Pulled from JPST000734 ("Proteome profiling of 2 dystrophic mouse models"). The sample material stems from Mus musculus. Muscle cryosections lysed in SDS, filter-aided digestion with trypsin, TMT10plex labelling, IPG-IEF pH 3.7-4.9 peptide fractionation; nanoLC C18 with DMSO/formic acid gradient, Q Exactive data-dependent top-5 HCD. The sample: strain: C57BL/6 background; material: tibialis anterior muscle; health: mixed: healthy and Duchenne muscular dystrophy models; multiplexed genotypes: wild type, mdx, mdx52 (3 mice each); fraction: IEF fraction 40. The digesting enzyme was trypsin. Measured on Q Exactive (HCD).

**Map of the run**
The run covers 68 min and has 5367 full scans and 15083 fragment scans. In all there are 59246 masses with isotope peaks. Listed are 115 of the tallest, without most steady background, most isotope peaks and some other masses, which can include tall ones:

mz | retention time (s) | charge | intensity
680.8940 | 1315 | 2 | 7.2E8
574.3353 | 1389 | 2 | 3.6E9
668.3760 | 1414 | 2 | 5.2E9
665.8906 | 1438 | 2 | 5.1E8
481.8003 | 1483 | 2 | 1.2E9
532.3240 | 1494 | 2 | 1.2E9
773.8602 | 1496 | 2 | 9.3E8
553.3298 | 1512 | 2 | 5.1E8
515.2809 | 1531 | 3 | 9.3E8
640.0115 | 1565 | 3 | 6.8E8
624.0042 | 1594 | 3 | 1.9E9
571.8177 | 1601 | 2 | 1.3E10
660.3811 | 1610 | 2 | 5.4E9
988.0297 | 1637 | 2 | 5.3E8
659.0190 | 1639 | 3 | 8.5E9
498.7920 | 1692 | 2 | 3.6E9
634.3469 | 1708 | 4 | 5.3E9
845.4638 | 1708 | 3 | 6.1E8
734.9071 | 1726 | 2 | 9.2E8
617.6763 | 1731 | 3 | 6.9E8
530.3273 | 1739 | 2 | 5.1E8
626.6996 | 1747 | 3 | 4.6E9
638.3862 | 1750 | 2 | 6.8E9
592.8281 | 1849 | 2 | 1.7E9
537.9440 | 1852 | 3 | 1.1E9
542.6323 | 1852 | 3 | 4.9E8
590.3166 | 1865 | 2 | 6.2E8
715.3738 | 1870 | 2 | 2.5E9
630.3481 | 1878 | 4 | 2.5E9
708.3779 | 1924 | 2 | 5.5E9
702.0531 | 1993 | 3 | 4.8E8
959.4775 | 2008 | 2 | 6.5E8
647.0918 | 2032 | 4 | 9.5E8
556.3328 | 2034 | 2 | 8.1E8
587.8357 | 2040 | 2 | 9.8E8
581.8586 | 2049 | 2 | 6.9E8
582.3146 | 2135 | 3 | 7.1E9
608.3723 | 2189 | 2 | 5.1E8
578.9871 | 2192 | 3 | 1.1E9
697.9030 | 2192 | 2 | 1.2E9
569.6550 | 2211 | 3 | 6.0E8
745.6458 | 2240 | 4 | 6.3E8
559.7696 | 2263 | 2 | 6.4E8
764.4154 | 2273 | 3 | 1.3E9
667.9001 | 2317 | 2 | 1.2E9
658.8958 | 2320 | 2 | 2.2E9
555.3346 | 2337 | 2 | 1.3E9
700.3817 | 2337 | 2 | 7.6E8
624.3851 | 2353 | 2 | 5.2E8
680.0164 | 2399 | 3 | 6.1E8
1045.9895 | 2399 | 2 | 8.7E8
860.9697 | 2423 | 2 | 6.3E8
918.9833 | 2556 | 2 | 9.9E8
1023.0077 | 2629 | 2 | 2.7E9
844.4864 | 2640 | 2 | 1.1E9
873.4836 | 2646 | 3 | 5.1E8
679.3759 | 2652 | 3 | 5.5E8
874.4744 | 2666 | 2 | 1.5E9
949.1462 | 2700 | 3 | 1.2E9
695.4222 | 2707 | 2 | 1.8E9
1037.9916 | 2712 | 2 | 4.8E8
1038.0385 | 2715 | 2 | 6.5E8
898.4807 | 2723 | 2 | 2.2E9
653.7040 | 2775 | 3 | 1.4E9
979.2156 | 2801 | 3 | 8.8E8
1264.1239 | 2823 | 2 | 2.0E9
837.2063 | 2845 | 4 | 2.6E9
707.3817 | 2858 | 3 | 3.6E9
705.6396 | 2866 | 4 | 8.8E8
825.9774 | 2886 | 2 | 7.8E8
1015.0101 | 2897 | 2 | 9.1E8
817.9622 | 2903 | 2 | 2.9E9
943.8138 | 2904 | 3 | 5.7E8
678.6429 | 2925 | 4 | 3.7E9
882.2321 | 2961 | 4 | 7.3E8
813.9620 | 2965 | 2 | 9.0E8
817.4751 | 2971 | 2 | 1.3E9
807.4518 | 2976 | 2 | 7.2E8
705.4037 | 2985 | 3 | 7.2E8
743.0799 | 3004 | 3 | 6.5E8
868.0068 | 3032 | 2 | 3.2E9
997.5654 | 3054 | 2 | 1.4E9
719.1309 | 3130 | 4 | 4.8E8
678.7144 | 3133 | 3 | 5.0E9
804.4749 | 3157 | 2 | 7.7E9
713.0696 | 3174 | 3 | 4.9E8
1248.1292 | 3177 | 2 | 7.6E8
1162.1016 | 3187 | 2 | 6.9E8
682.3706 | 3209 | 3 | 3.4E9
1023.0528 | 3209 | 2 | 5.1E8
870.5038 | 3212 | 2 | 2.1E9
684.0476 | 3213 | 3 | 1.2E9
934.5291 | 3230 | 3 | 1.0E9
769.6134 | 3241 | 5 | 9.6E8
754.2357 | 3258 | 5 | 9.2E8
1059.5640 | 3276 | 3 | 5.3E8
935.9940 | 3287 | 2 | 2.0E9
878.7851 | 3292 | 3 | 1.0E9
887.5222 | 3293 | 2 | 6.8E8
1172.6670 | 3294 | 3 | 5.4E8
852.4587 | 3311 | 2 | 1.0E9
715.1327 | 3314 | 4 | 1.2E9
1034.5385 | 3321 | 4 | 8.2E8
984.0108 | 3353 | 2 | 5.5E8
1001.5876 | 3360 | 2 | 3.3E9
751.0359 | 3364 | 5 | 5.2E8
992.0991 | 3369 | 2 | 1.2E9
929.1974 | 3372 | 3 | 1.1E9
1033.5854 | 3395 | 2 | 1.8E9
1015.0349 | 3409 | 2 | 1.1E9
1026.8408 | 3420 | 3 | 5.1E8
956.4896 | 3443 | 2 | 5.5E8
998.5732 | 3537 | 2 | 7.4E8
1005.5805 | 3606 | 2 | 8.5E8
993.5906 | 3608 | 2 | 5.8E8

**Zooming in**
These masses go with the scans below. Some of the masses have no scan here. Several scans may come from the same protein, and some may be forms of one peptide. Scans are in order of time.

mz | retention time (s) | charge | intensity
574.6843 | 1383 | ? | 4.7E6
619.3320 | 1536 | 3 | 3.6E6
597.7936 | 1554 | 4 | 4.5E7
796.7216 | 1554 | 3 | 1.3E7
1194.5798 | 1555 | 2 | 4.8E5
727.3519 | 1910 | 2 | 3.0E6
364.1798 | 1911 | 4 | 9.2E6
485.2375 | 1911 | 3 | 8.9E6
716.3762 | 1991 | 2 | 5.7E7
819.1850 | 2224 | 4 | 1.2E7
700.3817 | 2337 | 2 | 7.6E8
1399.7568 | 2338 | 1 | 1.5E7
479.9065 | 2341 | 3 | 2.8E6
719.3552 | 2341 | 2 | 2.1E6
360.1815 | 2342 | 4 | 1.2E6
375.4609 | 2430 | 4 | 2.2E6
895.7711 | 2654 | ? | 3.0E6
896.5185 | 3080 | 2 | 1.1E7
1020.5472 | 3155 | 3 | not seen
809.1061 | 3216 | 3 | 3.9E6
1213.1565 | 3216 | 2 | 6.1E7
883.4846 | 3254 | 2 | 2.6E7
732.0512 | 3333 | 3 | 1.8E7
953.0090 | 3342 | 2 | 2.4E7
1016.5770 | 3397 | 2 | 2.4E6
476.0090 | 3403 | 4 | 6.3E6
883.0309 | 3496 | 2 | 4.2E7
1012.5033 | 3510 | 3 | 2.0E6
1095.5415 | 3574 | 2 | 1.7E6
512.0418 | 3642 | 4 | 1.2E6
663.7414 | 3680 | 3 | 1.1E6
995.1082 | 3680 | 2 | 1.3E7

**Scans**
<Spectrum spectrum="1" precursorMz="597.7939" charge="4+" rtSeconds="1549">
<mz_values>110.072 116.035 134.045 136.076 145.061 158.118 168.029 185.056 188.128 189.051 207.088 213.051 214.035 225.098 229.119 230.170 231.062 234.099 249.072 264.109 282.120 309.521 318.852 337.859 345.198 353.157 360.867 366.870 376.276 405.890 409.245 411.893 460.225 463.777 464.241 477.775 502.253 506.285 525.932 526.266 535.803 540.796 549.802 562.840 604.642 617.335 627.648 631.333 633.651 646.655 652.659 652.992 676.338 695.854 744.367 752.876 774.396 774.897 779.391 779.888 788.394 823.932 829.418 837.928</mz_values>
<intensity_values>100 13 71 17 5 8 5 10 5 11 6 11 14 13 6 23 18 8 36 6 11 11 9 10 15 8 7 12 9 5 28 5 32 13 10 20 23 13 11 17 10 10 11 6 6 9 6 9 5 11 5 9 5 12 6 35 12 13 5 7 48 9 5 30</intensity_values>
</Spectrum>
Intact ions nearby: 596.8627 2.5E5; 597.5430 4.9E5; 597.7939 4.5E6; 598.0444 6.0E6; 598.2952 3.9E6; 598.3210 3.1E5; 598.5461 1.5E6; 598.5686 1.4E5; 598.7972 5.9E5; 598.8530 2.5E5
Peak annotations: 134.045 [y1 +D], 249.072 [y2 +D], 345.198 [b1 +[TMT6plex]-D], 460.225 [b2 +D], 409.245 [b3++ +K[TMT6plex]], 477.775 [b4++ +H], 318.852 [b4+++], 506.285 [b5++ +G], 337.859 [b5+++], 549.802 [b6++ +S], 366.870 [b6+++], 631.333 [b7++ +Y], 695.854 [b8++ +E], 464.241 [b8+++], 752.876 [b9++ +N], 502.253 [b9+++], 788.394 [b10++ +A], 525.932 [b10+++], 837.928 [b11++ +V], 604.642 [b12+++ +H], 633.651 [b13+++ +S], 652.659 [b14+++ +G], 676.338 [b15+++ +A], 116.035 [y1-H2O], 231.062 [y2-H2O], 540.796 [b6-H2O++], 744.367 [b9-NH3++], 779.391 [b10-H2O++], 779.888 [b10-NH3++], 829.418 [b11-NH3++], 145.061 [internal GS], 207.088 [internal HS-H2O], 225.098 [internal HS], 229.119 [internal LD], 264.109 [internal HGS-H2O], 282.120 [internal HGS], 353.157 [internal HSGA], 110.072 [imm H], 136.076 [imm Y], 230.170 [tag ion], 526.266 [b10+++ isotope], 652.992 [b14+++ isotope]
Best match: [TMT6plex]-DDK[TMT6plex]HGSYENAVHSGALDD
Assignment confidence: high, 99%
Protein: T-complex protein 1 subunit alpha (Tcp1, P11983)

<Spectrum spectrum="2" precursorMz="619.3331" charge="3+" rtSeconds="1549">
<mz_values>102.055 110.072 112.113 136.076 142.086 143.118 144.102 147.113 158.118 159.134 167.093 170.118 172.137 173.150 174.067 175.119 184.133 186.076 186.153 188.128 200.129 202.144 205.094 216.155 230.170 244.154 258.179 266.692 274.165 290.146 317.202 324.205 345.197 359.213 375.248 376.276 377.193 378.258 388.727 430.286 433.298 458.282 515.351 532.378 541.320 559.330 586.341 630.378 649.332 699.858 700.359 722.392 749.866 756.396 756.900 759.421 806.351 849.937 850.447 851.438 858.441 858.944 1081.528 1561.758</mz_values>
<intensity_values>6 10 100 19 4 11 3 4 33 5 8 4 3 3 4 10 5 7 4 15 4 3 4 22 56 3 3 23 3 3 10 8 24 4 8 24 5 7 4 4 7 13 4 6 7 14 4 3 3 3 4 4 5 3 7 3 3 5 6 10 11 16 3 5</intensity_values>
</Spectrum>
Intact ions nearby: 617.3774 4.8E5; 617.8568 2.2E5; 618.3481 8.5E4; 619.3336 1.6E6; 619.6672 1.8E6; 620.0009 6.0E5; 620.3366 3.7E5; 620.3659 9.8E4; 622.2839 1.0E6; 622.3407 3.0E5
Peak annotations: 376.276 [y1 +K[TMT6plex]], 532.378 [y2 +R], 266.692 [y2++], 324.205 [y3++ +D], 388.727 [y4++ +E], 649.332 [y8++], 359.213 [b1 +[TMT6plex]-E], 559.330 [b3 +LS], 722.392 [b4 +Y], 850.447 [b5 +Q], 515.351 [y2-NH3], 258.179 [y2-NH3++], 630.378 [y3-NH3], 759.421 [y4-NH3], 541.320 [b3-H2O], 102.055 [imm E], 136.076 [imm Y], 230.170 [tag ion]
Best match: [TMT6plex]-ELSYQTEEDRK[TMT6plex]
Assignment confidence: medium, 75%

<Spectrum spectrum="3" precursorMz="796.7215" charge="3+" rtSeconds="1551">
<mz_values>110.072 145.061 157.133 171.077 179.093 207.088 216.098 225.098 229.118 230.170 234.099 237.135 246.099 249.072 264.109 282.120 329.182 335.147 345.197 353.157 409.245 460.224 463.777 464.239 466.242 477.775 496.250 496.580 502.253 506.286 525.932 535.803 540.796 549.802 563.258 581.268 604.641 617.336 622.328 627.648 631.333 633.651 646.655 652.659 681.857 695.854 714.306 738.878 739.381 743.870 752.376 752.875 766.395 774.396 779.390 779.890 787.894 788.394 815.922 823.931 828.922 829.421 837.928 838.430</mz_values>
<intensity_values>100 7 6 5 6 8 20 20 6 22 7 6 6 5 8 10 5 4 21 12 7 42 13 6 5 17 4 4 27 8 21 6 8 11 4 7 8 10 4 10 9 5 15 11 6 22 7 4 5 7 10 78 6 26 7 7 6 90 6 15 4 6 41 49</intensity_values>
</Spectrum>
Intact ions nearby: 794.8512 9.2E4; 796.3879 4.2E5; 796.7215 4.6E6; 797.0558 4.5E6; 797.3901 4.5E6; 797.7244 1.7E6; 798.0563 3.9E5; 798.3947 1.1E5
Same neutral mass as scan 1, in a different charge state and at about the same time. Recurring here: that scan's b5++, b6++, b7++, b8++, b9++, b10++, b11++ and y2.
Peak annotations: 249.072 [y2 +DD], 714.306 [y7], 345.197 [b1 +[TMT6plex]-D], 460.224 [b2 +D], 409.245 [b3++ +K[TMT6plex]], 477.775 [b4++ +H], 506.286 [b5++ +G], 549.802 [b6++ +S], 631.333 [b7++ +Y], 695.854 [b8++ +E], 752.875 [b9++ +N], 788.394 [b10++ +A], 837.928 [b11++ +V], 540.796 [b6-H2O++], 622.328 [b7-H2O++], 743.870 [b9-H2O++], 779.390 [b10-H2O++], 828.922 [b11-H2O++], 829.421 [b11-NH3++], 145.061 [internal GS], 207.088 [internal HS-H2O], 216.098 [internal SGA], 225.098 [internal HS], 229.118 [internal LD], 237.135 [internal VH], 264.109 [internal HGS-H2O], 282.120 [internal HGS], 329.182 [internal SGAL], 353.157 [internal HSGA], 110.072 [imm H], 230.170 [tag ion], 779.890 [b10-H2O++ isotope], 838.430 [b11++ isotope]
Best match: [TMT6plex]-DDK[TMT6plex]HGSYENAVHSGALDD
Assignment confidence: high, 99%
Protein: T-complex protein 1 subunit alpha (Tcp1, P11983)

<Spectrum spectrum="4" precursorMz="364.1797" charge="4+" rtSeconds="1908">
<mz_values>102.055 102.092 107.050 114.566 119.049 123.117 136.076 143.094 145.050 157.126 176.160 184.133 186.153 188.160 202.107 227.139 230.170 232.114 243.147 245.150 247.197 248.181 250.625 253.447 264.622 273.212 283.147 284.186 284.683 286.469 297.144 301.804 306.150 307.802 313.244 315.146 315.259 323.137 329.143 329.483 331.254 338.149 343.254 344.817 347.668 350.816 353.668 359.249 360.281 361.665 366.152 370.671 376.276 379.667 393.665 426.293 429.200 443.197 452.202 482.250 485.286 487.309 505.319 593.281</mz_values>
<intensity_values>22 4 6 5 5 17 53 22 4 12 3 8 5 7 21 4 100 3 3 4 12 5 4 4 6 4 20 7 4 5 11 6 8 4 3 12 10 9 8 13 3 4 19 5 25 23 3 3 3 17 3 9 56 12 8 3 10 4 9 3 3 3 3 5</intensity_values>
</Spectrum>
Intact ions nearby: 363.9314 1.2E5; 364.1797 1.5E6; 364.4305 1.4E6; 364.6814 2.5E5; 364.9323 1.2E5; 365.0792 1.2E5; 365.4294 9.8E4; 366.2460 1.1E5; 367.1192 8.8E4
Peak annotations: 376.276 [y1 +K[TMT6plex]], 505.319 [y2 +E], 343.254 [b1 +[TMT6plex]-L], 359.249 [y1-NH3], 487.309 [y2-H2O], 426.293 [b2-CH4SO], 593.281 [b3-CH4SO], 315.259 [a1], 102.055 [imm E], 136.076 [imm Y], 230.170 [tag ion]
Best match: [TMT6plex]-LM[Oxidation]EEYEK[TMT6plex], carrying a calcium ion in place of two protons (+37.947 Da) at an undetermined site
Assignment confidence: fairly high, 90%
Protein: Alpha-actinin-3 (Actn3, O88990)

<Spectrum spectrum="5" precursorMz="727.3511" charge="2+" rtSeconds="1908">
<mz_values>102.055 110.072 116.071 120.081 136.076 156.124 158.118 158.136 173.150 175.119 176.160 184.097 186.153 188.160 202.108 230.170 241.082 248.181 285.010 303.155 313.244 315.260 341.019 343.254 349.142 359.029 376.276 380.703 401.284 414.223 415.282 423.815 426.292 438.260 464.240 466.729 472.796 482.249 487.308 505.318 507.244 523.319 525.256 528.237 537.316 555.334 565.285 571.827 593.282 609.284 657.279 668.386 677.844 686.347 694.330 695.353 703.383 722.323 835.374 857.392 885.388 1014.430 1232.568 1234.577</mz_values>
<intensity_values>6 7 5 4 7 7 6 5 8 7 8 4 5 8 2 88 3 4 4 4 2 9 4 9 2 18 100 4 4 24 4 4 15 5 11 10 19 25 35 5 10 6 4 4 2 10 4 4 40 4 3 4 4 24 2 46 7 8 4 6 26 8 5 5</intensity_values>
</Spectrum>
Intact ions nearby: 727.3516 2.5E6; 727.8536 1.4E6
Same neutral mass as scan 4, in a different charge state and at about the same time. The peaks in common include scan 4's b1, y1 and y2.
Peak annotations: 376.276 [y1 +K[TMT6plex]], 505.318 [y2 +E], 668.386 [y3 +Y], 343.254 [b1 +[TMT6plex]-L], 657.279 [b3 +M[Oxidation]E[Cation:Ca]], 487.308 [y2-H2O], 426.292 [b2-CH4SO], 593.282 [b3-CH4SO], 722.323 [b4-CH4SO], 885.388 [b5-CH4SO], 1014.430 [b6-CH4SO], 315.260 [a1], 695.353 [p-CH4SO++], 102.055 [imm E], 136.076 [imm Y], 230.170 [tag ion]
Best match: [TMT6plex]-LM[Oxidation]EEYEK[TMT6plex] plus a calcium ion in place of two protons (+37.947 Da), site not determined
Assignment confidence: fairly high, 90%
Protein: Alpha-actinin-3 (Actn3, O88990)

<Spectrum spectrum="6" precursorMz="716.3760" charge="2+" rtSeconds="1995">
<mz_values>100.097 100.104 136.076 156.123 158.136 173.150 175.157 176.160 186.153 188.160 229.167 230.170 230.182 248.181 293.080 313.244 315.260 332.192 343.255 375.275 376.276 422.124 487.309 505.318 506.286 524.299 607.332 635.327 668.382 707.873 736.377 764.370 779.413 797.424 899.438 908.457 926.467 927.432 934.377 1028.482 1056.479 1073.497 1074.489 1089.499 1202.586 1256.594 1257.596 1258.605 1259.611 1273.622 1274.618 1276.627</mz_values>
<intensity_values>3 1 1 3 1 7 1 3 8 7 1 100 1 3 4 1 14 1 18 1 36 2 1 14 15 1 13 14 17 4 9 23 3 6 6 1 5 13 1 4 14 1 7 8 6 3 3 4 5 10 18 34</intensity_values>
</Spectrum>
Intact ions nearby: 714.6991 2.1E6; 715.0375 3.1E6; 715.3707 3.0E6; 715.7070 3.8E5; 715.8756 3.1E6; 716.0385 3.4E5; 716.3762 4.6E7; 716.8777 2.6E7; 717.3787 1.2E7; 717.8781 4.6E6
Relative to scan 5, the neutral mass is about 21.95 Da lighter. Recurring here: that scan's b1, y1, y2 and y3. Moved by the same mass: that scan's b3 to 635.327.
Peak annotations: 376.276 [y1 +K[TMT6plex]], 505.318 [y2 +E], 668.382 [y3 +Y], 797.424 [y4 +E], 926.467 [y5 +E], 1089.499 [y6 +M[Dioxidation]], 343.255 [b1 +[TMT6plex]-L], 506.286 [b2 +M[Dioxidation]], 635.327 [b3 +E], 764.370 [b4 +E], 927.432 [b5 +Y], 1056.479 [b6 +E], 487.309 [y2-H2O], 779.413 [y4-H2O], 908.457 [y5-H2O], 315.260 [a1], 607.332 [a3], 736.377 [a4], 899.438 [a5], 1028.482 [a6], 293.080 [internal M[Dioxidation]E], 422.124 [internal M[Dioxidation]EE], 136.076 [imm Y], 230.170 [tag ion]
Best match: [TMT6plex]-LM[Dioxidation]EEYEK[TMT6plex]
Assignment confidence: fairly high, 90%
Protein: Alpha-actinin-3 (Actn3, O88990)

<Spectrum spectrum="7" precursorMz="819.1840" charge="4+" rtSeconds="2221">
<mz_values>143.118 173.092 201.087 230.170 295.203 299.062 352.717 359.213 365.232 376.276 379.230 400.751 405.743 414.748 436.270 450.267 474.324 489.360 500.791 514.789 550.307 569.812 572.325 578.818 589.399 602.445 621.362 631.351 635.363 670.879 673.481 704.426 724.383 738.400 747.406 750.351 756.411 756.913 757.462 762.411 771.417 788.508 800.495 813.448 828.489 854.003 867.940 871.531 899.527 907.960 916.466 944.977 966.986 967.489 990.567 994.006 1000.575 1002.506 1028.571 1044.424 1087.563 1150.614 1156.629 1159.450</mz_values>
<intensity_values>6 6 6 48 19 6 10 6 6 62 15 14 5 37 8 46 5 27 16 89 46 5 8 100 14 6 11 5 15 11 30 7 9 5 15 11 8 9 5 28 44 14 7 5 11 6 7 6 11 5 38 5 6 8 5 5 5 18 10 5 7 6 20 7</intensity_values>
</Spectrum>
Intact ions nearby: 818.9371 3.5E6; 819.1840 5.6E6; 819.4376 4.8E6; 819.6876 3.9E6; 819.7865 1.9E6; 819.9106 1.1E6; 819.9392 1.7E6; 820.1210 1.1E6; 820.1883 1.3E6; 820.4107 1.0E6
Peak annotations: 376.276 [y1 +K[TMT6plex]], 489.360 [y2 +L], 602.445 [y3 +L], 673.481 [y4 +A], 788.508 [y5 +D], 990.567 [y7 +SD], 631.351 [y9++ +RD], 724.383 [y11++ +GE], 867.940 [y14++ +GTE], 916.466 [y15++ +P], 966.986 [y16++ +T], 1002.506 [y17++ +A], 1087.563 [y19++ +GI], 379.230 [b6++], 828.489 [b7 +A], 414.748 [b7++], 899.527 [b8 +A], 450.267 [b8++], 1028.571 [b9 +E], 514.789 [b9++], 550.307 [b10++ +A], 1156.629 [b11 +G], 578.818 [b11++], 635.363 [b12++ +I], 670.879 [b13++ +A], 907.960 [y15-NH3++], 405.743 [b7-H2O++], 569.812 [b11-H2O++], 800.495 [a7], 871.531 [a8], 1000.575 [a9], 173.092 [internal AT], 201.087 [internal AE], 230.170 [tag ion], 967.489 [y16++ isotope]
Best match: [TMT6plex]-RAAAASAAEAGIATPGTEGERDSDDALLK[TMT6plex] selected as M+1
Assignment confidence: high, 99%
Protein: Isoform Rpn10B of 26S proteasome non-ATPase regulatory subunit 4 (Psmd4, O35226-2) (or a close relative)

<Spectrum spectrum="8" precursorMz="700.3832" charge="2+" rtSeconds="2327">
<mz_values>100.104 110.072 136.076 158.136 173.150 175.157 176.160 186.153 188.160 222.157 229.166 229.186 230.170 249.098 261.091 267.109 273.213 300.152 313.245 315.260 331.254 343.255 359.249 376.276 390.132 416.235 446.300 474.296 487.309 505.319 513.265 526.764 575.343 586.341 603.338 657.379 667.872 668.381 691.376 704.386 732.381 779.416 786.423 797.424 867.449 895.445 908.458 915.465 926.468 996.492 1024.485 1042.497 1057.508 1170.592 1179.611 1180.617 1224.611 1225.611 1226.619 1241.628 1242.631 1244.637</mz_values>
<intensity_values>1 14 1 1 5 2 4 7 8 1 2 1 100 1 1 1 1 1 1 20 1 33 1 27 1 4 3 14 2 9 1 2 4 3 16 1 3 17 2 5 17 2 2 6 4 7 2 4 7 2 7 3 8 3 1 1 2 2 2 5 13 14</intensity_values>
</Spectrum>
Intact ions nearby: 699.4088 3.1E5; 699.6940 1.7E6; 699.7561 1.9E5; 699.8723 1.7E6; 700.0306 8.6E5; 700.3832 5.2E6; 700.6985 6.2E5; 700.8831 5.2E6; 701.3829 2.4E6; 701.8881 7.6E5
Relative to scan 6, the neutral mass is about 31.99 Da lighter. Shared peaks include scan 6's b1, y1, y2, y3, y4 and y5. Moved by the same mass: scan 6's b2 to 474.296, b3 to 603.338, b4 to 732.381, b5 to 895.445, b6 to 1024.485.
Peak annotations: 376.276 [y1 +K[TMT6plex]], 505.319 [y2 +E], 668.381 [y3 +Y], 797.424 [y4 +E], 926.468 [y5 +E], 1057.508 [y6 +M], 343.255 [b1 +[TMT6plex]-L], 474.296 [b2 +M], 603.338 [b3 +E], 732.381 [b4 +E], 895.445 [b5 +Y], 1024.485 [b6 +E], 359.249 [y1-NH3], 487.309 [y2-H2O], 779.416 [y4-H2O], 908.458 [y5-H2O], 315.260 [a1], 446.300 [a2], 575.343 [a3], 704.386 [a4], 867.449 [a5], 996.492 [a6], 691.376 [p-H2O++], 261.091 [internal ME], 390.132 [internal MEE], 136.076 [imm Y], 230.170 [tag ion]
Best match: [TMT6plex]-LMEEYEK[TMT6plex]
Assignment confidence: high, 99%
Protein: Alpha-actinin-3 (Actn3, O88990)

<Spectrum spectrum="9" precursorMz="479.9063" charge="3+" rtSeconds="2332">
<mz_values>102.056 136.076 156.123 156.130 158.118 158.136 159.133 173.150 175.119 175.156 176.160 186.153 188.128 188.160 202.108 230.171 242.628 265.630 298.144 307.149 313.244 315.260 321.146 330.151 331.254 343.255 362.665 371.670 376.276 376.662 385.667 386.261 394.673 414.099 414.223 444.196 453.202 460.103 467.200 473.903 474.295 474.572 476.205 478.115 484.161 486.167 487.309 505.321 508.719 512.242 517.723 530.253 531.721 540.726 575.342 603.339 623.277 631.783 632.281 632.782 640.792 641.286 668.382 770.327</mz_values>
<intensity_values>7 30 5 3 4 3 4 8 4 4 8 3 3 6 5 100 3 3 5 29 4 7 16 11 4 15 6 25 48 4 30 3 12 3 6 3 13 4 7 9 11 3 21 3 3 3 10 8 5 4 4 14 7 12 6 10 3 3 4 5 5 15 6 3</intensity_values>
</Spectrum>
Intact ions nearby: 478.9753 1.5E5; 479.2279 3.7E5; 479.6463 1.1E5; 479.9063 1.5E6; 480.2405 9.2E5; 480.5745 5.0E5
Against scan 5, the neutral mass is about 15.99 Da lighter. Shared peaks include that scan's b1, y1, y2 and y3. Shifted by that mass: that scan's b3 to 641.286.
Peak annotations: 376.276 [y1 +K[TMT6plex]], 505.321 [y2 +E], 668.382 [y3 +Y], 343.255 [b1 +[TMT6plex]-L], 474.295 [b2 +M], 641.286 [b3 +E[Cation:Ca]], 770.327 [b4 +E], 487.309 [y2-H2O], 623.277 [b3-H2O], 315.260 [a1], 473.903 [p-H2O+++], 460.103 [internal E[Cation:Ca]EY], 102.056 [imm E], 136.076 [imm Y], 230.171 [tag ion]
Best match: [TMT6plex]-LMEEYEK[TMT6plex] with a calcium ion in place of two protons (+37.947 Da) (unlocalised)
Assignment confidence: fairly high, 90%
Protein: Alpha-actinin-3 (Actn3, O88990)

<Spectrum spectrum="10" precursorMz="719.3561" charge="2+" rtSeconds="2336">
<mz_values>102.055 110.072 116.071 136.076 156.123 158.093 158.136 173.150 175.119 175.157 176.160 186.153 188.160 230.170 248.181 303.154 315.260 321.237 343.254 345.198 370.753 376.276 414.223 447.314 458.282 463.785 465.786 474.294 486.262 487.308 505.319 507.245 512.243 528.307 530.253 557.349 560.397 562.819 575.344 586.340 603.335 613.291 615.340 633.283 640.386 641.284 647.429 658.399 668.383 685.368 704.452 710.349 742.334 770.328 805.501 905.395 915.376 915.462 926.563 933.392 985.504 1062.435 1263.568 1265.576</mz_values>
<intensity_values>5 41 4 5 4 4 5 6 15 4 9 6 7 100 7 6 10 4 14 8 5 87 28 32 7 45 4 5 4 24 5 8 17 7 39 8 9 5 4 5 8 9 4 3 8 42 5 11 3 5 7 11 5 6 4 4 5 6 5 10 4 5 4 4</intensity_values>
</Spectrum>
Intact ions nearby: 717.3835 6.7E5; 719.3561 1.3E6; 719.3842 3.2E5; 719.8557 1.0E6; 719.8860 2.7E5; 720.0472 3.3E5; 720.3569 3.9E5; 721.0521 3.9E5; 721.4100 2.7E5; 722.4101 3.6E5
Same neutral mass as scan 9, in a different charge state and at about the same time. Shared peaks include that scan's b1, b2, b3, b4, y1, y2 and y3.
Peak annotations: 376.276 [y1 +K[TMT6plex]], 505.319 [y2 +E], 668.383 [y3 +Y], 343.254 [b1 +[TMT6plex]-L], 474.294 [b2 +M], 641.284 [b3 +E[Cation:Ca]], 770.328 [b4 +E], 933.392 [b5 +Y], 1062.435 [b6 +E], 487.308 [y2-H2O], 915.376 [b5-H2O], 315.260 [a1], 613.291 [a3], 742.334 [a4], 905.395 [a5], 710.349 [p-H2O++], 102.055 [imm E], 136.076 [imm Y], 230.170 [tag ion]
Best match: [TMT6plex]-LMEEYEK[TMT6plex] and a calcium ion in place of two protons (+37.947 Da), position not fixed by the fragments
Assignment confidence: fairly high, 90%
Protein: Alpha-actinin-3 (Actn3, O88990)

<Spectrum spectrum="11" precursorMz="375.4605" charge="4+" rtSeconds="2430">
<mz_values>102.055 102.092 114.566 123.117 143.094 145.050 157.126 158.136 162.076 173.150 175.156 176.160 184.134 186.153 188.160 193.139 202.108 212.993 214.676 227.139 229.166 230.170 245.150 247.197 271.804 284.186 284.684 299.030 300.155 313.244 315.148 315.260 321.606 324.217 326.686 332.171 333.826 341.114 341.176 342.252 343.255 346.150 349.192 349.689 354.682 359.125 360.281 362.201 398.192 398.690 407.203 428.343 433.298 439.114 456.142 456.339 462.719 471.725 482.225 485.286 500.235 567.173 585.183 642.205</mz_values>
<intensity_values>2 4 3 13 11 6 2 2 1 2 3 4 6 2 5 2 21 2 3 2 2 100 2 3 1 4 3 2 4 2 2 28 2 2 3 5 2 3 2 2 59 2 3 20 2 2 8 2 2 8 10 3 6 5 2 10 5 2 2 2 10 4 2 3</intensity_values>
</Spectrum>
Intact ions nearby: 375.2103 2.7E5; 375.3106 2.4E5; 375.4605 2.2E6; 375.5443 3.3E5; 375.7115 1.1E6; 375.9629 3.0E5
Peak annotations: none made
Best match: unidentified

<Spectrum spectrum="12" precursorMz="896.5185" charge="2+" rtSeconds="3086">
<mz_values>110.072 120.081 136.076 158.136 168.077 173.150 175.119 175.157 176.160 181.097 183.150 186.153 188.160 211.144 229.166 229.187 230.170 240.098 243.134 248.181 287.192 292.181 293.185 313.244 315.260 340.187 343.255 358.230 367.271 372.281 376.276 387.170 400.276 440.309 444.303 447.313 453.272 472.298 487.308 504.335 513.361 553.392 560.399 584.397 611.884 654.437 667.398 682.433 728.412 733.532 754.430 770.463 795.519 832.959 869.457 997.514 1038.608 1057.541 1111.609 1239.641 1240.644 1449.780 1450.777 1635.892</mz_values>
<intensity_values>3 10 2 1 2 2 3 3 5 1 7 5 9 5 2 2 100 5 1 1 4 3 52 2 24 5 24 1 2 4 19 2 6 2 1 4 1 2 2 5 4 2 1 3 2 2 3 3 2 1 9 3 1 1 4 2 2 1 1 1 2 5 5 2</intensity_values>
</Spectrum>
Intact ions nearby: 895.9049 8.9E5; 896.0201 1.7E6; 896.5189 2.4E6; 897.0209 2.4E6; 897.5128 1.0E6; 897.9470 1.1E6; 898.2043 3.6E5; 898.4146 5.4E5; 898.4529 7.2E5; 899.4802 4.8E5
Peak annotations: 376.276 [y1 +K[TMT6plex]], 504.335 [y2 +Q], 667.398 [y3 +Y], 754.430 [y4 +S], 869.457 [y5 +D], 997.514 [y6 +Q], 1239.641 [y8 +EL], 1449.780 [y10 +PI], 343.255 [b1 +[TMT6plex]-L], 440.309 [b2 +P], 553.392 [b3 +I], 682.433 [b4 +E], 795.519 [b5 +L], 1038.608 [b7 +QD], 487.308 [y2-NH3], 315.260 [a1], 654.437 [a4], 340.187 [internal PIE], 453.272 [internal PIEL], 136.076 [imm Y], 230.170 [tag ion], 1240.644 [y8 isotope], 1450.777 [y10 isotope]
Best match: [TMT6plex]-LPIELQDSYQK[TMT6plex]
Assignment confidence: high, 99%
Protein: Pyridoxal phosphate phosphatase PHOSPHO2 (Phospho2, Q9D9M5)

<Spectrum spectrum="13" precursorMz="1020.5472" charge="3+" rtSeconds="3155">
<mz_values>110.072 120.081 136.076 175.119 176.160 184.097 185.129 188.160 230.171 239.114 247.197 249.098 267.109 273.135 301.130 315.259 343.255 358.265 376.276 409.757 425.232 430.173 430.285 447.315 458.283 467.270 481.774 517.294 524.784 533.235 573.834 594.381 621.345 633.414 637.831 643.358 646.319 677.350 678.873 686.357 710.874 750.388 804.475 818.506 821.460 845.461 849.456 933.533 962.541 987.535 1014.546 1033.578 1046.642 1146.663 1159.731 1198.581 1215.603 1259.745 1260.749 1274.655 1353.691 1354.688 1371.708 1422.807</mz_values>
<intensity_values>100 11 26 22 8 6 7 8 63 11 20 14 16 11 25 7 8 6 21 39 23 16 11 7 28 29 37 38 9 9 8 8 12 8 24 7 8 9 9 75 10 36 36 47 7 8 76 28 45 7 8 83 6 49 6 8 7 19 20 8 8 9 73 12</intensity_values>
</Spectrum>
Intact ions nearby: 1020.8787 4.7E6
Peak annotations: 175.119 [y1 +R], 818.506 [y5], 409.757 [y5++], 933.533 [y6 +D], 467.270 [y6++], 524.784 [y7++ +D], 1274.655 [y9 +PE], 637.831 [y9++], 1371.708 [y10 +P], 686.357 [y10++], 458.283 [b1 +[TMT6plex]-K[Succinyl]], 621.345 [b2 +Y], 750.388 [b3 +E], 849.456 [b4 +V], 425.232 [b4++], 962.541 [b5 +L], 481.774 [b5++], 1033.578 [b6 +A], 517.294 [b6++], 1146.663 [b7 +L], 573.834 [b7++], 1259.745 [b8 +L], 1422.807 [b9 +Y], 1353.691 [y10-H2O], 1354.688 [y10-NH3], 677.350 [y10-H2O++], 430.285 [a1], 821.460 [a4], 1014.546 [p-H2O+++], 185.129 [internal LA], 239.114 [internal HE-CO], 249.098 [internal HE-H2O], 267.109 [internal HE], 273.135 [internal YH-CO], 301.130 [internal YH], 430.173 [internal YHE], 110.072 [imm H], 136.076 [imm Y], 230.171 [tag ion], 1260.749 [b8 isotope]
Best match: [TMT6plex]-K[Succinyl]YEVLALLYHEPPEDDK[TMT6plex]ASQR
Assignment confidence: fairly high, 90%
Protein: Calsequestrin-1 (Casq1, O09165)

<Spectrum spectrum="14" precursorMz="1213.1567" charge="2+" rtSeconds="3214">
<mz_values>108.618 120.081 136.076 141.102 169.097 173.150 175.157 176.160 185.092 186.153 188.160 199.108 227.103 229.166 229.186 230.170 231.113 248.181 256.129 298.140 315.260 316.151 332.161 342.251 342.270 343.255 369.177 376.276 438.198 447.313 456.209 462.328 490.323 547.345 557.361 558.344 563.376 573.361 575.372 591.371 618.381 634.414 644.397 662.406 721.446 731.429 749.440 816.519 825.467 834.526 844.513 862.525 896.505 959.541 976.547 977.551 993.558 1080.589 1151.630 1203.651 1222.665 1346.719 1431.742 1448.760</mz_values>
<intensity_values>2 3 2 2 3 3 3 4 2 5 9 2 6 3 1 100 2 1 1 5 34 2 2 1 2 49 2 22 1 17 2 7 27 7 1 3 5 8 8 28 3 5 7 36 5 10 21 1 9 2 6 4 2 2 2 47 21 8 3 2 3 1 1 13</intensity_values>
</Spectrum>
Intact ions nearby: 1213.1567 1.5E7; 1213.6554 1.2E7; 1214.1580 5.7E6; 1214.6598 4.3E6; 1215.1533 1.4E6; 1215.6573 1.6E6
Peak annotations: 376.276 [y1 +K[TMT6plex]], 447.313 [y2 +A], 575.372 [y3 +Q], 825.467 [y5 +YS], 896.505 [y6 +A], 993.558 [y7 +P], 1080.589 [y8 +S], 1151.630 [y9 +A], 1222.665 [y10 +A], 1448.760 [y12 +PE], 343.255 [b1 +[TMT6plex]-I], 490.323 [b2 +F], 591.371 [b3 +T], 662.406 [b4 +A], 749.440 [b5 +S], 862.525 [b6 +L], 977.551 [b7 +D], 1203.651 [b9 +PE], 557.361 [y3-H2O], 558.344 [y3-NH3], 1431.742 [y12-NH3], 573.361 [b3-H2O], 644.397 [b4-H2O], 731.429 [b5-H2O], 844.513 [b6-H2O], 959.541 [b7-H2O], 315.260 [a1], 462.328 [a2], 563.376 [a3], 634.414 [a4], 721.446 [a5], 834.526 [a6], 141.102 [internal PA-CO], 169.097 [internal PA], 185.092 [internal SP], 199.108 [internal PE-CO], 227.103 [internal PE], 256.129 [internal ASP], 298.140 [internal PEA], 316.151 [internal SLD], 332.161 [internal PAY], 369.177 [internal PEAA], 456.209 [internal PEAAS], 120.081 [imm F], 136.076 [imm Y], 230.170 [tag ion]
Best match: [TMT6plex]-IFTASLDPEAASPAYSQAK[TMT6plex]
Assignment confidence: high, 99%
Protein: Unconventional myosin-XVIIIa (Myo18a, A0A4Y5WWJ7)

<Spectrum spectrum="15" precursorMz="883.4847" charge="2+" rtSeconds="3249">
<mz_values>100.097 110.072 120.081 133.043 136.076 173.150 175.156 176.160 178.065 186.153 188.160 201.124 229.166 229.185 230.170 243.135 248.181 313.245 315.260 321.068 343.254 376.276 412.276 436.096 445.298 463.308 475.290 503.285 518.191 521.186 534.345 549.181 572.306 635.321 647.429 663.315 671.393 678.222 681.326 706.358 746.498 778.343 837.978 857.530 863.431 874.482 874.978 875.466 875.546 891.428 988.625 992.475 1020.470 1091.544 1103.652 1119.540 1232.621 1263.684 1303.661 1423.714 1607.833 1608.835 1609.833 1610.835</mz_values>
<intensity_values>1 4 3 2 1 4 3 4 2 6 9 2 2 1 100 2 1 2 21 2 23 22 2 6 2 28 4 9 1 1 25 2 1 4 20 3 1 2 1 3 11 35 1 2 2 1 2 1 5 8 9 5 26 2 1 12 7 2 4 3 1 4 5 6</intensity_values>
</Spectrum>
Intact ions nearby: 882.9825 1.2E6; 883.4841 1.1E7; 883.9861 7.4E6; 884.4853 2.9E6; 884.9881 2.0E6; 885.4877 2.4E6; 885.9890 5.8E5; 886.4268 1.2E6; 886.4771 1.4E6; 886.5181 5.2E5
Peak annotations: 376.276 [y1 +K[TMT6plex]], 463.308 [y2 +S], 534.345 [y3 +A], 647.429 [y4 +L], 746.498 [y5 +V], 875.546 [y6 +E], 988.625 [y7 +L], 1103.652 [y8 +D], 1263.684 [y9 +C[Carbamidomethyl]], 1423.714 [y10 +C[Carbamidomethyl]], 343.254 [b1 +[TMT6plex]-I], 503.285 [b2 +C[Carbamidomethyl]], 663.315 [b3 +C[Carbamidomethyl]], 778.343 [b4 +D], 891.428 [b5 +L], 1020.470 [b6 +E], 1119.540 [b7 +V], 1232.621 [b8 +L], 1303.661 [b9 +A], 445.298 [y2-H2O], 857.530 [y6-H2O], 315.260 [a1], 475.290 [a2], 635.321 [a3], 863.431 [a5], 992.475 [a6], 1091.544 [a7], 874.482 [p-H2O++], 874.978 [p-NH3++], 243.135 [internal LE], 321.068 [internal C[Carbamidomethyl]C[Carbamidomethyl]], 436.096 [internal C[Carbamidomethyl]C[Carbamidomethyl]D], 518.191 [internal C[Carbamidomethyl]DLE], 549.181 [internal C[Carbamidomethyl]C[Carbamidomethyl]DL], 133.043 [imm C(cam)], 230.170 [tag ion]
Best match: [TMT6plex]-IC[Carbamidomethyl]C[Carbamidomethyl]DLEVLASK[TMT6plex]
Assignment confidence: high, 99%
Protein: Propionyl-CoA carboxylase beta chain, mitochondrial (Pccb, Q99MN9)

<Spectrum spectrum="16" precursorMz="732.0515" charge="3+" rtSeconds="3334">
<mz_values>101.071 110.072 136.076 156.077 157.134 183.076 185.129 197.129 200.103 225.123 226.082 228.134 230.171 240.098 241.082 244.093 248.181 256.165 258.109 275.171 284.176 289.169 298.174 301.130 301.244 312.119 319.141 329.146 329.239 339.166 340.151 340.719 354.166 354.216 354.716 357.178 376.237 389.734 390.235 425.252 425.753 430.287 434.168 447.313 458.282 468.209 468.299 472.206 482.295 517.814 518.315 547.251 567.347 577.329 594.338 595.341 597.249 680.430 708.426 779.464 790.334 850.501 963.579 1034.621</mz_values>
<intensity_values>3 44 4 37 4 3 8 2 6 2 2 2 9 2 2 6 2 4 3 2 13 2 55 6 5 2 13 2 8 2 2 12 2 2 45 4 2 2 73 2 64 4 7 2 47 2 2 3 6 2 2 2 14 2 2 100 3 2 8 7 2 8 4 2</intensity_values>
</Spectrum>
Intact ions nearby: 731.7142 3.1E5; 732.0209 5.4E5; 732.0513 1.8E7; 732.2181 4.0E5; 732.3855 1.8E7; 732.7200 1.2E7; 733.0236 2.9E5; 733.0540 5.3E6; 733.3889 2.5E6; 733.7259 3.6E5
Peak annotations: 156.077 [y1 +H], 319.141 [y2 +Y], 434.168 [y3 +D], 547.251 [y4 +L], 790.334 [y6 +NE], 329.239 [b1 +[TMT6plex]-V], 458.282 [b2 +E], 595.341 [b3 +H], 298.174 [b3++], 708.426 [b4 +I], 354.716 [b4++], 779.464 [b5 +A], 390.235 [b5++], 850.501 [b6 +A], 425.753 [b6++], 963.579 [b7 +L], 482.295 [b7++], 1034.621 [b8 +A], 517.814 [b8++], 301.130 [y2-H2O], 577.329 [b3-H2O], 289.169 [b3-H2O++], 301.244 [a1], 430.287 [a2], 567.347 [a3], 680.430 [a4], 157.134 [internal IA-CO], 185.129 [internal IA], 200.103 [internal AQ], 226.082 [internal NE-H2O], 228.134 [internal LN], 240.098 [internal QE-H2O], 244.093 [internal NE], 256.165 [internal IAA], 258.109 [internal QE], 329.146 [internal AQE], 339.166 [internal ELN-H2O], 357.178 [internal ELN], 472.206 [internal NELD], 101.071 [imm Q], 110.072 [imm H], 136.076 [imm Y], 230.171 [tag ion], 518.315 [b8++ isotope]
Best match: [TMT6plex]-VEHIAALAQELNELDYH
Assignment confidence: high, 99%
Protein: Alpha-actinin-3 (Actn3, O88990)

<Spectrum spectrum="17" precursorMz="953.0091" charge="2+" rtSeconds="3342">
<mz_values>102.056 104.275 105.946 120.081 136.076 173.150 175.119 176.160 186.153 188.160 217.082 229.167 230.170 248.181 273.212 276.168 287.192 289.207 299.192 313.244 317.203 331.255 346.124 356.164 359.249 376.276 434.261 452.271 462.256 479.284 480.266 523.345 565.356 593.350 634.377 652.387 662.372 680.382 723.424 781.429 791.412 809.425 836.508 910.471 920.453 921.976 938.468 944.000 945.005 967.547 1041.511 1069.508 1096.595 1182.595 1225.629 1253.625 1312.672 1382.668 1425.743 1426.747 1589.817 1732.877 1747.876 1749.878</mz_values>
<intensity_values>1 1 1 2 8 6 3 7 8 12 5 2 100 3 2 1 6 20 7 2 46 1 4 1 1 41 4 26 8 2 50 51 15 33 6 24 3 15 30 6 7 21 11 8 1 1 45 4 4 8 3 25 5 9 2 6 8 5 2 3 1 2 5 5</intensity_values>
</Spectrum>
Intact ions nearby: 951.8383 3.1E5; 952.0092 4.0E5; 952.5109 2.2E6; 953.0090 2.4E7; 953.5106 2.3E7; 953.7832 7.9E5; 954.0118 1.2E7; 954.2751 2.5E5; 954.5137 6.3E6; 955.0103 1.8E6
Peak annotations: 376.276 [y1 +K[TMT6plex]], 523.345 [y2 +F], 652.387 [y3 +E], 723.424 [y4 +A], 836.508 [y5 +I], 967.547 [y6 +M], 1096.595 [y7 +E], 1225.629 [y8 +E], 1312.672 [y9 +S], 1425.743 [y10 +L], 317.203 [b1 +[TMT6plex]-S], 480.266 [b2 +Y], 593.350 [b3 +L], 680.382 [b4 +S], 809.425 [b5 +E], 938.468 [b6 +E], 1069.508 [b7 +M], 1182.595 [b8 +I], 1253.625 [b9 +A], 1382.668 [b10 +E], 359.249 [y1-NH3], 634.377 [y3-H2O], 462.256 [b2-H2O], 662.372 [b4-H2O], 791.412 [b5-H2O], 920.453 [b6-H2O], 289.207 [a1], 452.271 [a2], 565.356 [a3], 781.429 [a5], 910.471 [a6], 1041.511 [a7], 944.000 [p-H2O++], 217.082 [internal SE], 346.124 [internal SEE], 102.056 [imm E], 120.081 [imm F], 136.076 [imm Y], 230.170 [tag ion]
Best match: [TMT6plex]-SYLSEEMIAEFK[TMT6plex]
Assignment confidence: high, 99%
Protein: Troponin C, skeletal muscle (Tnnc2, P20801)

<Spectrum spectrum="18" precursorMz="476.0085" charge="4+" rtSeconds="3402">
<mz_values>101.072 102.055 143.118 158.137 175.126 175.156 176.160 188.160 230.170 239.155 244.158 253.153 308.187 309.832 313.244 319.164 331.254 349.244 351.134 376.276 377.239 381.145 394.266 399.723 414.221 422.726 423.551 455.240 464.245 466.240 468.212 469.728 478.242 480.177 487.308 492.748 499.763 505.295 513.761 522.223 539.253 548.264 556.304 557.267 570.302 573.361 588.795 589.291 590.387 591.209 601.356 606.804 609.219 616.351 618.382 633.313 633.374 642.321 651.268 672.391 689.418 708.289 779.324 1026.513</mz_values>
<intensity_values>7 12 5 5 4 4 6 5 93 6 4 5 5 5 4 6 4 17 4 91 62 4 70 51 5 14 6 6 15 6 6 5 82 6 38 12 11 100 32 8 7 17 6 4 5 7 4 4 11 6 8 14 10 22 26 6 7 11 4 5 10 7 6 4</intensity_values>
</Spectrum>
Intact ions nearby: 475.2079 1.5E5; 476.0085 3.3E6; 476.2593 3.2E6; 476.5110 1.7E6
Peak annotations: 376.276 [y1 +K[TMT6plex]], 633.374 [y3 +QE], 557.267 [y7++], 606.804 [y8++ +V], 642.321 [y9++ +A], 377.239 [b1 +[TMT6plex]-F], 505.295 [b2 +Q], 618.382 [b3 +L], 689.418 [b4 +A], 1026.513 [b7 +VE[Cation:Ca]A], 487.308 [y2-H2O], 244.158 [y2-H2O++], 616.351 [y3-NH3], 308.187 [y3-H2O++], 548.264 [y7-H2O++], 633.313 [y9-H2O++], 601.356 [b3-NH3], 672.391 [b4-NH3], 349.244 [a1], 590.387 [a3], 101.072 [imm Q], 102.055 [imm E], 230.170 [tag ion]
Best match: [TMT6plex]-FQLAVEALEQEK[TMT6plex] and a calcium ion in place of two protons (+37.947 Da), position not fixed by the fragments
Assignment confidence: fairly high, 90%
Protein: Nestin (Nes, Q6P5H2)

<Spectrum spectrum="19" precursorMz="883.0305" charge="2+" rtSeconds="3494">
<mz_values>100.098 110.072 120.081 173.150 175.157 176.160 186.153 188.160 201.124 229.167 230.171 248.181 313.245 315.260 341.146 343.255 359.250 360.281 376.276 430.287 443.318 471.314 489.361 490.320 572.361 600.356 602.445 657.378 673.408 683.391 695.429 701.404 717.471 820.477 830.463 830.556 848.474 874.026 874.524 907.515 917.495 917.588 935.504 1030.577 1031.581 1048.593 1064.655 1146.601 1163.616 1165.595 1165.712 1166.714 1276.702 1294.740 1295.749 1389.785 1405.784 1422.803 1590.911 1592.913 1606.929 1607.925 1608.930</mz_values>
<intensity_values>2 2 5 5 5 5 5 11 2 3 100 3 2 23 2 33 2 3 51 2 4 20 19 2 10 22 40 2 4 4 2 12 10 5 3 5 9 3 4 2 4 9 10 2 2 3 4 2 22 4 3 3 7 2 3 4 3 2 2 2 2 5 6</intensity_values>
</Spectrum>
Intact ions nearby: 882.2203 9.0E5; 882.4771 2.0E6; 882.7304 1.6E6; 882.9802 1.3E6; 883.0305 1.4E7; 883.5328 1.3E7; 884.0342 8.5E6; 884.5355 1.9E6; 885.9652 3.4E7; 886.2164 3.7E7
Peak annotations: 376.276 [y1 +K[TMT6plex]], 489.361 [y2 +L], 602.445 [y3 +L], 717.471 [y4 +D], 830.556 [y5 +L], 917.588 [y6 +S], 1064.655 [y7 +F], 1165.712 [y8 +T], 1294.740 [y9 +E], 1422.803 [y10 +Q], 343.255 [b1 +[TMT6plex]-L], 471.314 [b2 +Q], 600.356 [b3 +E], 701.404 [b4 +T], 848.474 [b5 +F], 935.504 [b6 +S], 1048.593 [b7 +L], 1163.616 [b8 +D], 1276.702 [b9 +L], 1389.785 [b10 +L], 359.250 [y1-NH3], 1405.784 [y10-NH3], 683.391 [b4-H2O], 830.463 [b5-H2O], 917.495 [b6-H2O], 1030.577 [b7-H2O], 315.260 [a1], 443.318 [a2], 572.361 [a3], 673.408 [a4], 820.477 [a5], 907.515 [a6], 874.026 [p-H2O++], 874.524 [p-NH3++], 201.124 [internal SL], 120.081 [imm F], 230.171 [tag ion], 1031.581 [b7-H2O isotope], 1166.714 [y8 isotope], 1295.749 [y9 isotope]
Best match: [TMT6plex]-LQETFSLDLLK[TMT6plex]
Assignment confidence: high, 99%
Protein: Large ribosomal subunit protein mL44 (Mrpl44, Q9CY73)

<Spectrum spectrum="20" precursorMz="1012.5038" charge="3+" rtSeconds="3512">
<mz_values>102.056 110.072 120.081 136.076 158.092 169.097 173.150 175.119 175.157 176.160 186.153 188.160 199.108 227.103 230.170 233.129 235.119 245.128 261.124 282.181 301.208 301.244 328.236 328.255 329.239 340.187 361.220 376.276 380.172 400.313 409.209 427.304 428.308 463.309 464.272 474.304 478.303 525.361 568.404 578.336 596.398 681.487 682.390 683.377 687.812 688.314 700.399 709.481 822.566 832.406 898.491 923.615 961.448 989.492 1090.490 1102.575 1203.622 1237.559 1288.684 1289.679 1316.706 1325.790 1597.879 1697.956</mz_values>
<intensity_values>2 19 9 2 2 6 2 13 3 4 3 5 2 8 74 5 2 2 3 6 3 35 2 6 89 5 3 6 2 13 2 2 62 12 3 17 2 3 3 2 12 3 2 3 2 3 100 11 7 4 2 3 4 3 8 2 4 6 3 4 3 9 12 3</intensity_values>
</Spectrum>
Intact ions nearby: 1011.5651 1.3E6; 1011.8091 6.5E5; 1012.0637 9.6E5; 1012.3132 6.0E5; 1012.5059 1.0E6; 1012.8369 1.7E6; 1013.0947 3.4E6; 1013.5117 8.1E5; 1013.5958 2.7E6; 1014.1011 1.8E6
Peak annotations: 376.276 [y1 +K[TMT6plex]], 463.309 [y2 +S], 578.336 [y3 +D], 1288.684 [y9], 301.208 [b1 +[TMT6plex]-A], 464.272 [b2 +Y], 832.406 [b6], 961.448 [b7 +E], 1090.490 [b8 +E], 1237.559 [b9 +F], 687.812 [b10++ +H], 102.056 [imm E], 110.072 [imm H], 120.081 [imm F], 136.076 [imm Y], 230.170 [tag ion], 688.314 [b10++ isotope], 1289.679 [y9 isotope]
Best match: [TMT6plex]-AYED[Dehydrated]AAEEFHPYIPFFATFDSK[TMT6plex]
Assignment confidence: very low, 35%
Runners-up: [TMT6plex]-AYE[Dehydrated]DAAEEFHPYIPFFATFDSK[TMT6plex] [very low, 5%]
Protein: Calsequestrin-1 (Casq1, O09165), if the peptide is right

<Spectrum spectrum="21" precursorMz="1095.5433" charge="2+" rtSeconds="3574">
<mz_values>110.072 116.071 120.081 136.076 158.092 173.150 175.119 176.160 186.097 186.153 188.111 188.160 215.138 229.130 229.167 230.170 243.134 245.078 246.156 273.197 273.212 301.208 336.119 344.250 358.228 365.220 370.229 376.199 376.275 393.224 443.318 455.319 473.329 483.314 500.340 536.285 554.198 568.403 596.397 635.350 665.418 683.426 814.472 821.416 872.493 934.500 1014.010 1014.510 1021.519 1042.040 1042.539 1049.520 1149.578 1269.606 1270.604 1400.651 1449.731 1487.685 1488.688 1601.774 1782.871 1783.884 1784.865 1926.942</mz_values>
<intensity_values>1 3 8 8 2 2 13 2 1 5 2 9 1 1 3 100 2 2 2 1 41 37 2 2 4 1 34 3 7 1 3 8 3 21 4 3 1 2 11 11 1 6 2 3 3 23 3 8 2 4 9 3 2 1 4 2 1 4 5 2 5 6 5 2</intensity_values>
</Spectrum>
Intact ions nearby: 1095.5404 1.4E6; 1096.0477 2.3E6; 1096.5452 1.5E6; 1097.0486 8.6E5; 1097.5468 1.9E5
Peak annotations: 175.119 [y1 +R], 246.156 [y2 +A], 393.224 [y3 +F], 536.285 [y4 +E[Methyl]], 635.350 [y5 +V], 821.416 [y7 +GE], 934.500 [y8 +L], 1049.520 [y9 +D], 1269.606 [y11 +GY], 301.208 [b1 +[TMT6plex]-A], 158.092 [y1-NH3], 229.130 [y2-NH3], 376.199 [y3-NH3], 273.212 [a1], 336.119 [internal GYD], 120.081 [imm F], 136.076 [imm Y], 230.170 [tag ion]
Best match: [TMT6plex]-AC[Carbamidomethyl]LISM[Oxidation]GYDLGEVE[Methyl]FAR
Assignment confidence: fairly high, 90%
Protein: Alpha-actinin-3 (Actn3, O88990)

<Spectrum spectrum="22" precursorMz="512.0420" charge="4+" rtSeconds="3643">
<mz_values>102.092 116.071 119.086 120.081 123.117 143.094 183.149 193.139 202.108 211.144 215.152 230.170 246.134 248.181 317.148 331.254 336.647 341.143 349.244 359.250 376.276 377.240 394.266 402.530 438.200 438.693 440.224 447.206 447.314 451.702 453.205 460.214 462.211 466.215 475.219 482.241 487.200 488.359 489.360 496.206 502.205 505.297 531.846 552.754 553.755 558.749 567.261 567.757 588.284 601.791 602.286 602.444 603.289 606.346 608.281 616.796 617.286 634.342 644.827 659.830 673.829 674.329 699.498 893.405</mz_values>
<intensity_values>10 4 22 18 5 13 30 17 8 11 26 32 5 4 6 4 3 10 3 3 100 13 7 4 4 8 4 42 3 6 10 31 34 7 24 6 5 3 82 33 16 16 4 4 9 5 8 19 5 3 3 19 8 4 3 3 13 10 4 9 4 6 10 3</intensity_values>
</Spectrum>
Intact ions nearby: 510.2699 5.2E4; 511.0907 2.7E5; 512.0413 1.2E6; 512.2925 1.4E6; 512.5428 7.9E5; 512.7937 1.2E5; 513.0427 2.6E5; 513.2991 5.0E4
Peak annotations: 376.276 [y1 +K[TMT6plex]], 489.360 [y2 +I], 602.444 [y3 +L], 699.498 [y4 +P], 377.240 [b1 +[TMT6plex]-F], 505.297 [b2 +Q], 634.342 [b3 +E], 359.250 [y1-NH3], 349.244 [a1], 606.346 [a3], 120.081 [imm F], 230.170 [tag ion]
Best match: [TMT6plex]-FQEFSDIVIPLIK[TMT6plex] and a calcium ion in place of two protons (+37.947 Da), position not fixed by the fragments
Assignment confidence: fairly high, 90%
Protein: Proteasome adapter and scaffold protein ECM29 (Ecpas, Q6PDI5)

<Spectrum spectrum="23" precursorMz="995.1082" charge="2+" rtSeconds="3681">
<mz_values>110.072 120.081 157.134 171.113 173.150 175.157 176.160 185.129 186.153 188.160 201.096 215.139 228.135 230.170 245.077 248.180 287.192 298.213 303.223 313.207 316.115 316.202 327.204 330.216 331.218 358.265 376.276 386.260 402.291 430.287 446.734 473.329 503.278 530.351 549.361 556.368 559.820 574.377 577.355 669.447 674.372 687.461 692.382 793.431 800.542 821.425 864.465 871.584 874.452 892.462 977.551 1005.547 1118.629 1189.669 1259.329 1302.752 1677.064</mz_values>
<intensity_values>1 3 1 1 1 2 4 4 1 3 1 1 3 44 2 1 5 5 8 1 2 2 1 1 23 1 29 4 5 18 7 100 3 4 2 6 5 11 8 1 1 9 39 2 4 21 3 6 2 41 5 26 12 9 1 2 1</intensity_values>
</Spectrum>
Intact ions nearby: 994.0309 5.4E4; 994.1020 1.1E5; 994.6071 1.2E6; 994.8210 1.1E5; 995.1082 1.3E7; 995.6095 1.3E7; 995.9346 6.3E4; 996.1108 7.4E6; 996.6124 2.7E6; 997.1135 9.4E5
Peak annotations: 376.276 [y1 +K[TMT6plex]], 473.329 [y2 +P], 574.377 [y3 +T], 687.461 [y4 +L], 800.542 [y5 +I], 871.584 [y6 +A], 331.218 [b1 +[TMT6plex]-T], 430.287 [b2 +V], 577.355 [b3 +F], 692.382 [b4 +D], 821.425 [b5 +E], 892.462 [b6 +A], 1005.547 [b7 +I], 1118.629 [b8 +I], 1189.669 [b9 +A], 1302.752 [b10 +I], 358.265 [y1-H2O], 556.368 [y3-H2O], 669.447 [y4-H2O], 674.372 [b4-H2O], 874.452 [b6-H2O], 303.223 [a1], 402.291 [a2], 549.361 [a3], 793.431 [a5], 864.465 [a6], 977.551 [a7], 157.134 [internal AI-CO], 185.129 [internal AI], 215.139 [internal LT], 245.077 [internal DE], 298.213 [internal AII], 316.115 [internal DEA], 120.081 [imm F], 230.170 [tag ion]
Best match: [TMT6plex]-TVFDEAIIAILTPK[TMT6plex]
Assignment confidence: high, 99%
Protein: Rho-related GTP-binding protein RhoQ (Rhoq, Q8R527)

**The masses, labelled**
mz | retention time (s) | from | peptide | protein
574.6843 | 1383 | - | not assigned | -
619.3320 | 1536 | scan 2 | [TMT6plex]-ELSYQTEEDRK[TMT6plex] (uncertain) | -
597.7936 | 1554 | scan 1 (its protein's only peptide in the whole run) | [TMT6plex]-DDK[TMT6plex]HGSYENAVHSGALDD | Tcp1 (rests on one peptide)
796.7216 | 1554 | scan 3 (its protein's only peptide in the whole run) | [TMT6plex]-DDK[TMT6plex]HGSYENAVHSGALDD | Tcp1 (rests on one peptide)
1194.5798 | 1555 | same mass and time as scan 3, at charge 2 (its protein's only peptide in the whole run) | [TMT6plex]-DDK[TMT6plex]HGSYENAVHSGALDD | Tcp1 (rests on one peptide)
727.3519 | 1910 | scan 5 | [TMT6plex]-LM[Oxidation]EEYEK[TMT6plex] and a calcium ion in place of two protons (+37.947 Da), position not fixed by the fragments | Actn3
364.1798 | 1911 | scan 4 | [TMT6plex]-LM[Oxidation]EEYEK[TMT6plex] + a calcium ion in place of two protons (+37.947 Da) (site open) | Actn3
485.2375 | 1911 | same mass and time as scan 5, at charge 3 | [TMT6plex]-LM[Oxidation]EEYEK[TMT6plex] + a calcium ion in place of two protons (+37.947 Da) (site open) | Actn3
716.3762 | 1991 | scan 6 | [TMT6plex]-LM[Dioxidation]EEYEK[TMT6plex] | Actn3
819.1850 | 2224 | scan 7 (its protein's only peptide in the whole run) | [TMT6plex]-RAAAASAAEAGIATPGTEGERDSDDALLK[TMT6plex] selected as M+1 | Psmd4 (or a close relative) (rests on one peptide)
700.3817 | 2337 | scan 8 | [TMT6plex]-LMEEYEK[TMT6plex] | Actn3
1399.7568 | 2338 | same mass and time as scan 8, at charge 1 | [TMT6plex]-LMEEYEK[TMT6plex] | Actn3
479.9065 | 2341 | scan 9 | [TMT6plex]-LMEEYEK[TMT6plex] and a calcium ion in place of two protons (+37.947 Da), position not fixed by the fragments | Actn3
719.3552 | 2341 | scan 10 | [TMT6plex]-LMEEYEK[TMT6plex] with a calcium ion in place of two protons (+37.947 Da); the site is not settled | Actn3
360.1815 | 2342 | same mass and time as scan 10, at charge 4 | [TMT6plex]-LMEEYEK[TMT6plex] and a calcium ion in place of two protons (+37.947 Da), position not fixed by the fragments | Actn3
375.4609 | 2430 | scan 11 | not assigned | -
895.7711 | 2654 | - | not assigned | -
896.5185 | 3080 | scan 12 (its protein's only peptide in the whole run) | [TMT6plex]-LPIELQDSYQK[TMT6plex] | Phospho2 (rests on one peptide)
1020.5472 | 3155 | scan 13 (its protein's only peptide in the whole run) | [TMT6plex]-K[Succinyl]YEVLALLYHEPPEDDK[TMT6plex]ASQR | Casq1 (rests on one peptide)
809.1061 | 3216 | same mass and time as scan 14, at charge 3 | [TMT6plex]-IFTASLDPEAASPAYSQAK[TMT6plex] | Myo18a
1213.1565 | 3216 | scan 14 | [TMT6plex]-IFTASLDPEAASPAYSQAK[TMT6plex] | Myo18a
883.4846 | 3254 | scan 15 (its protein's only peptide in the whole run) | [TMT6plex]-IC[Carbamidomethyl]C[Carbamidomethyl]DLEVLASK[TMT6plex] | Pccb (rests on one peptide)
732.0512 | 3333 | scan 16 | [TMT6plex]-VEHIAALAQELNELDYH | Actn3
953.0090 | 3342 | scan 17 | [TMT6plex]-SYLSEEMIAEFK[TMT6plex] | Tnnc2
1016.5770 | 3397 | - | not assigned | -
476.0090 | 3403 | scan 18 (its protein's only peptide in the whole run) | [TMT6plex]-FQLAVEALEQEK[TMT6plex] plus a calcium ion in place of two protons (+37.947 Da), site not determined | Nes (rests on one peptide)
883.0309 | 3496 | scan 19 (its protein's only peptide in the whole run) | [TMT6plex]-LQETFSLDLLK[TMT6plex] | Mrpl44 (rests on one peptide)
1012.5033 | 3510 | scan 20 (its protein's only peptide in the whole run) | [TMT6plex]-AYED[Dehydrated]AAEEFHPYIPFFATFDSK[TMT6plex] (only a guess) | Casq1, if the peptide is right (rests on one peptide)
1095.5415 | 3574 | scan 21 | [TMT6plex]-AC[Carbamidomethyl]LISM[Oxidation]GYDLGEVE[Methyl]FAR | Actn3
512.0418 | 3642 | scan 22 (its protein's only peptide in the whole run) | [TMT6plex]-FQEFSDIVIPLIK[TMT6plex] and a calcium ion in place of two protons (+37.947 Da), position not fixed by the fragments | Ecpas (rests on one peptide)
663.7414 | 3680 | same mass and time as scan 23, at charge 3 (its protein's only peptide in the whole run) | [TMT6plex]-TVFDEAIIAILTPK[TMT6plex] | Rhoq (rests on one peptide)
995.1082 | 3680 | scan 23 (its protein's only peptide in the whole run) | [TMT6plex]-TVFDEAIIAILTPK[TMT6plex] | Rhoq (rests on one peptide)

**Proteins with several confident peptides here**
- Scans 4, 5, 6, 8, 9, 10, 16 and 21: 3 peptides of Alpha-actinin-3 (Actn3, O88990). These scans cover residues 288-294, 464-480 and 786-802 of its 900 residues.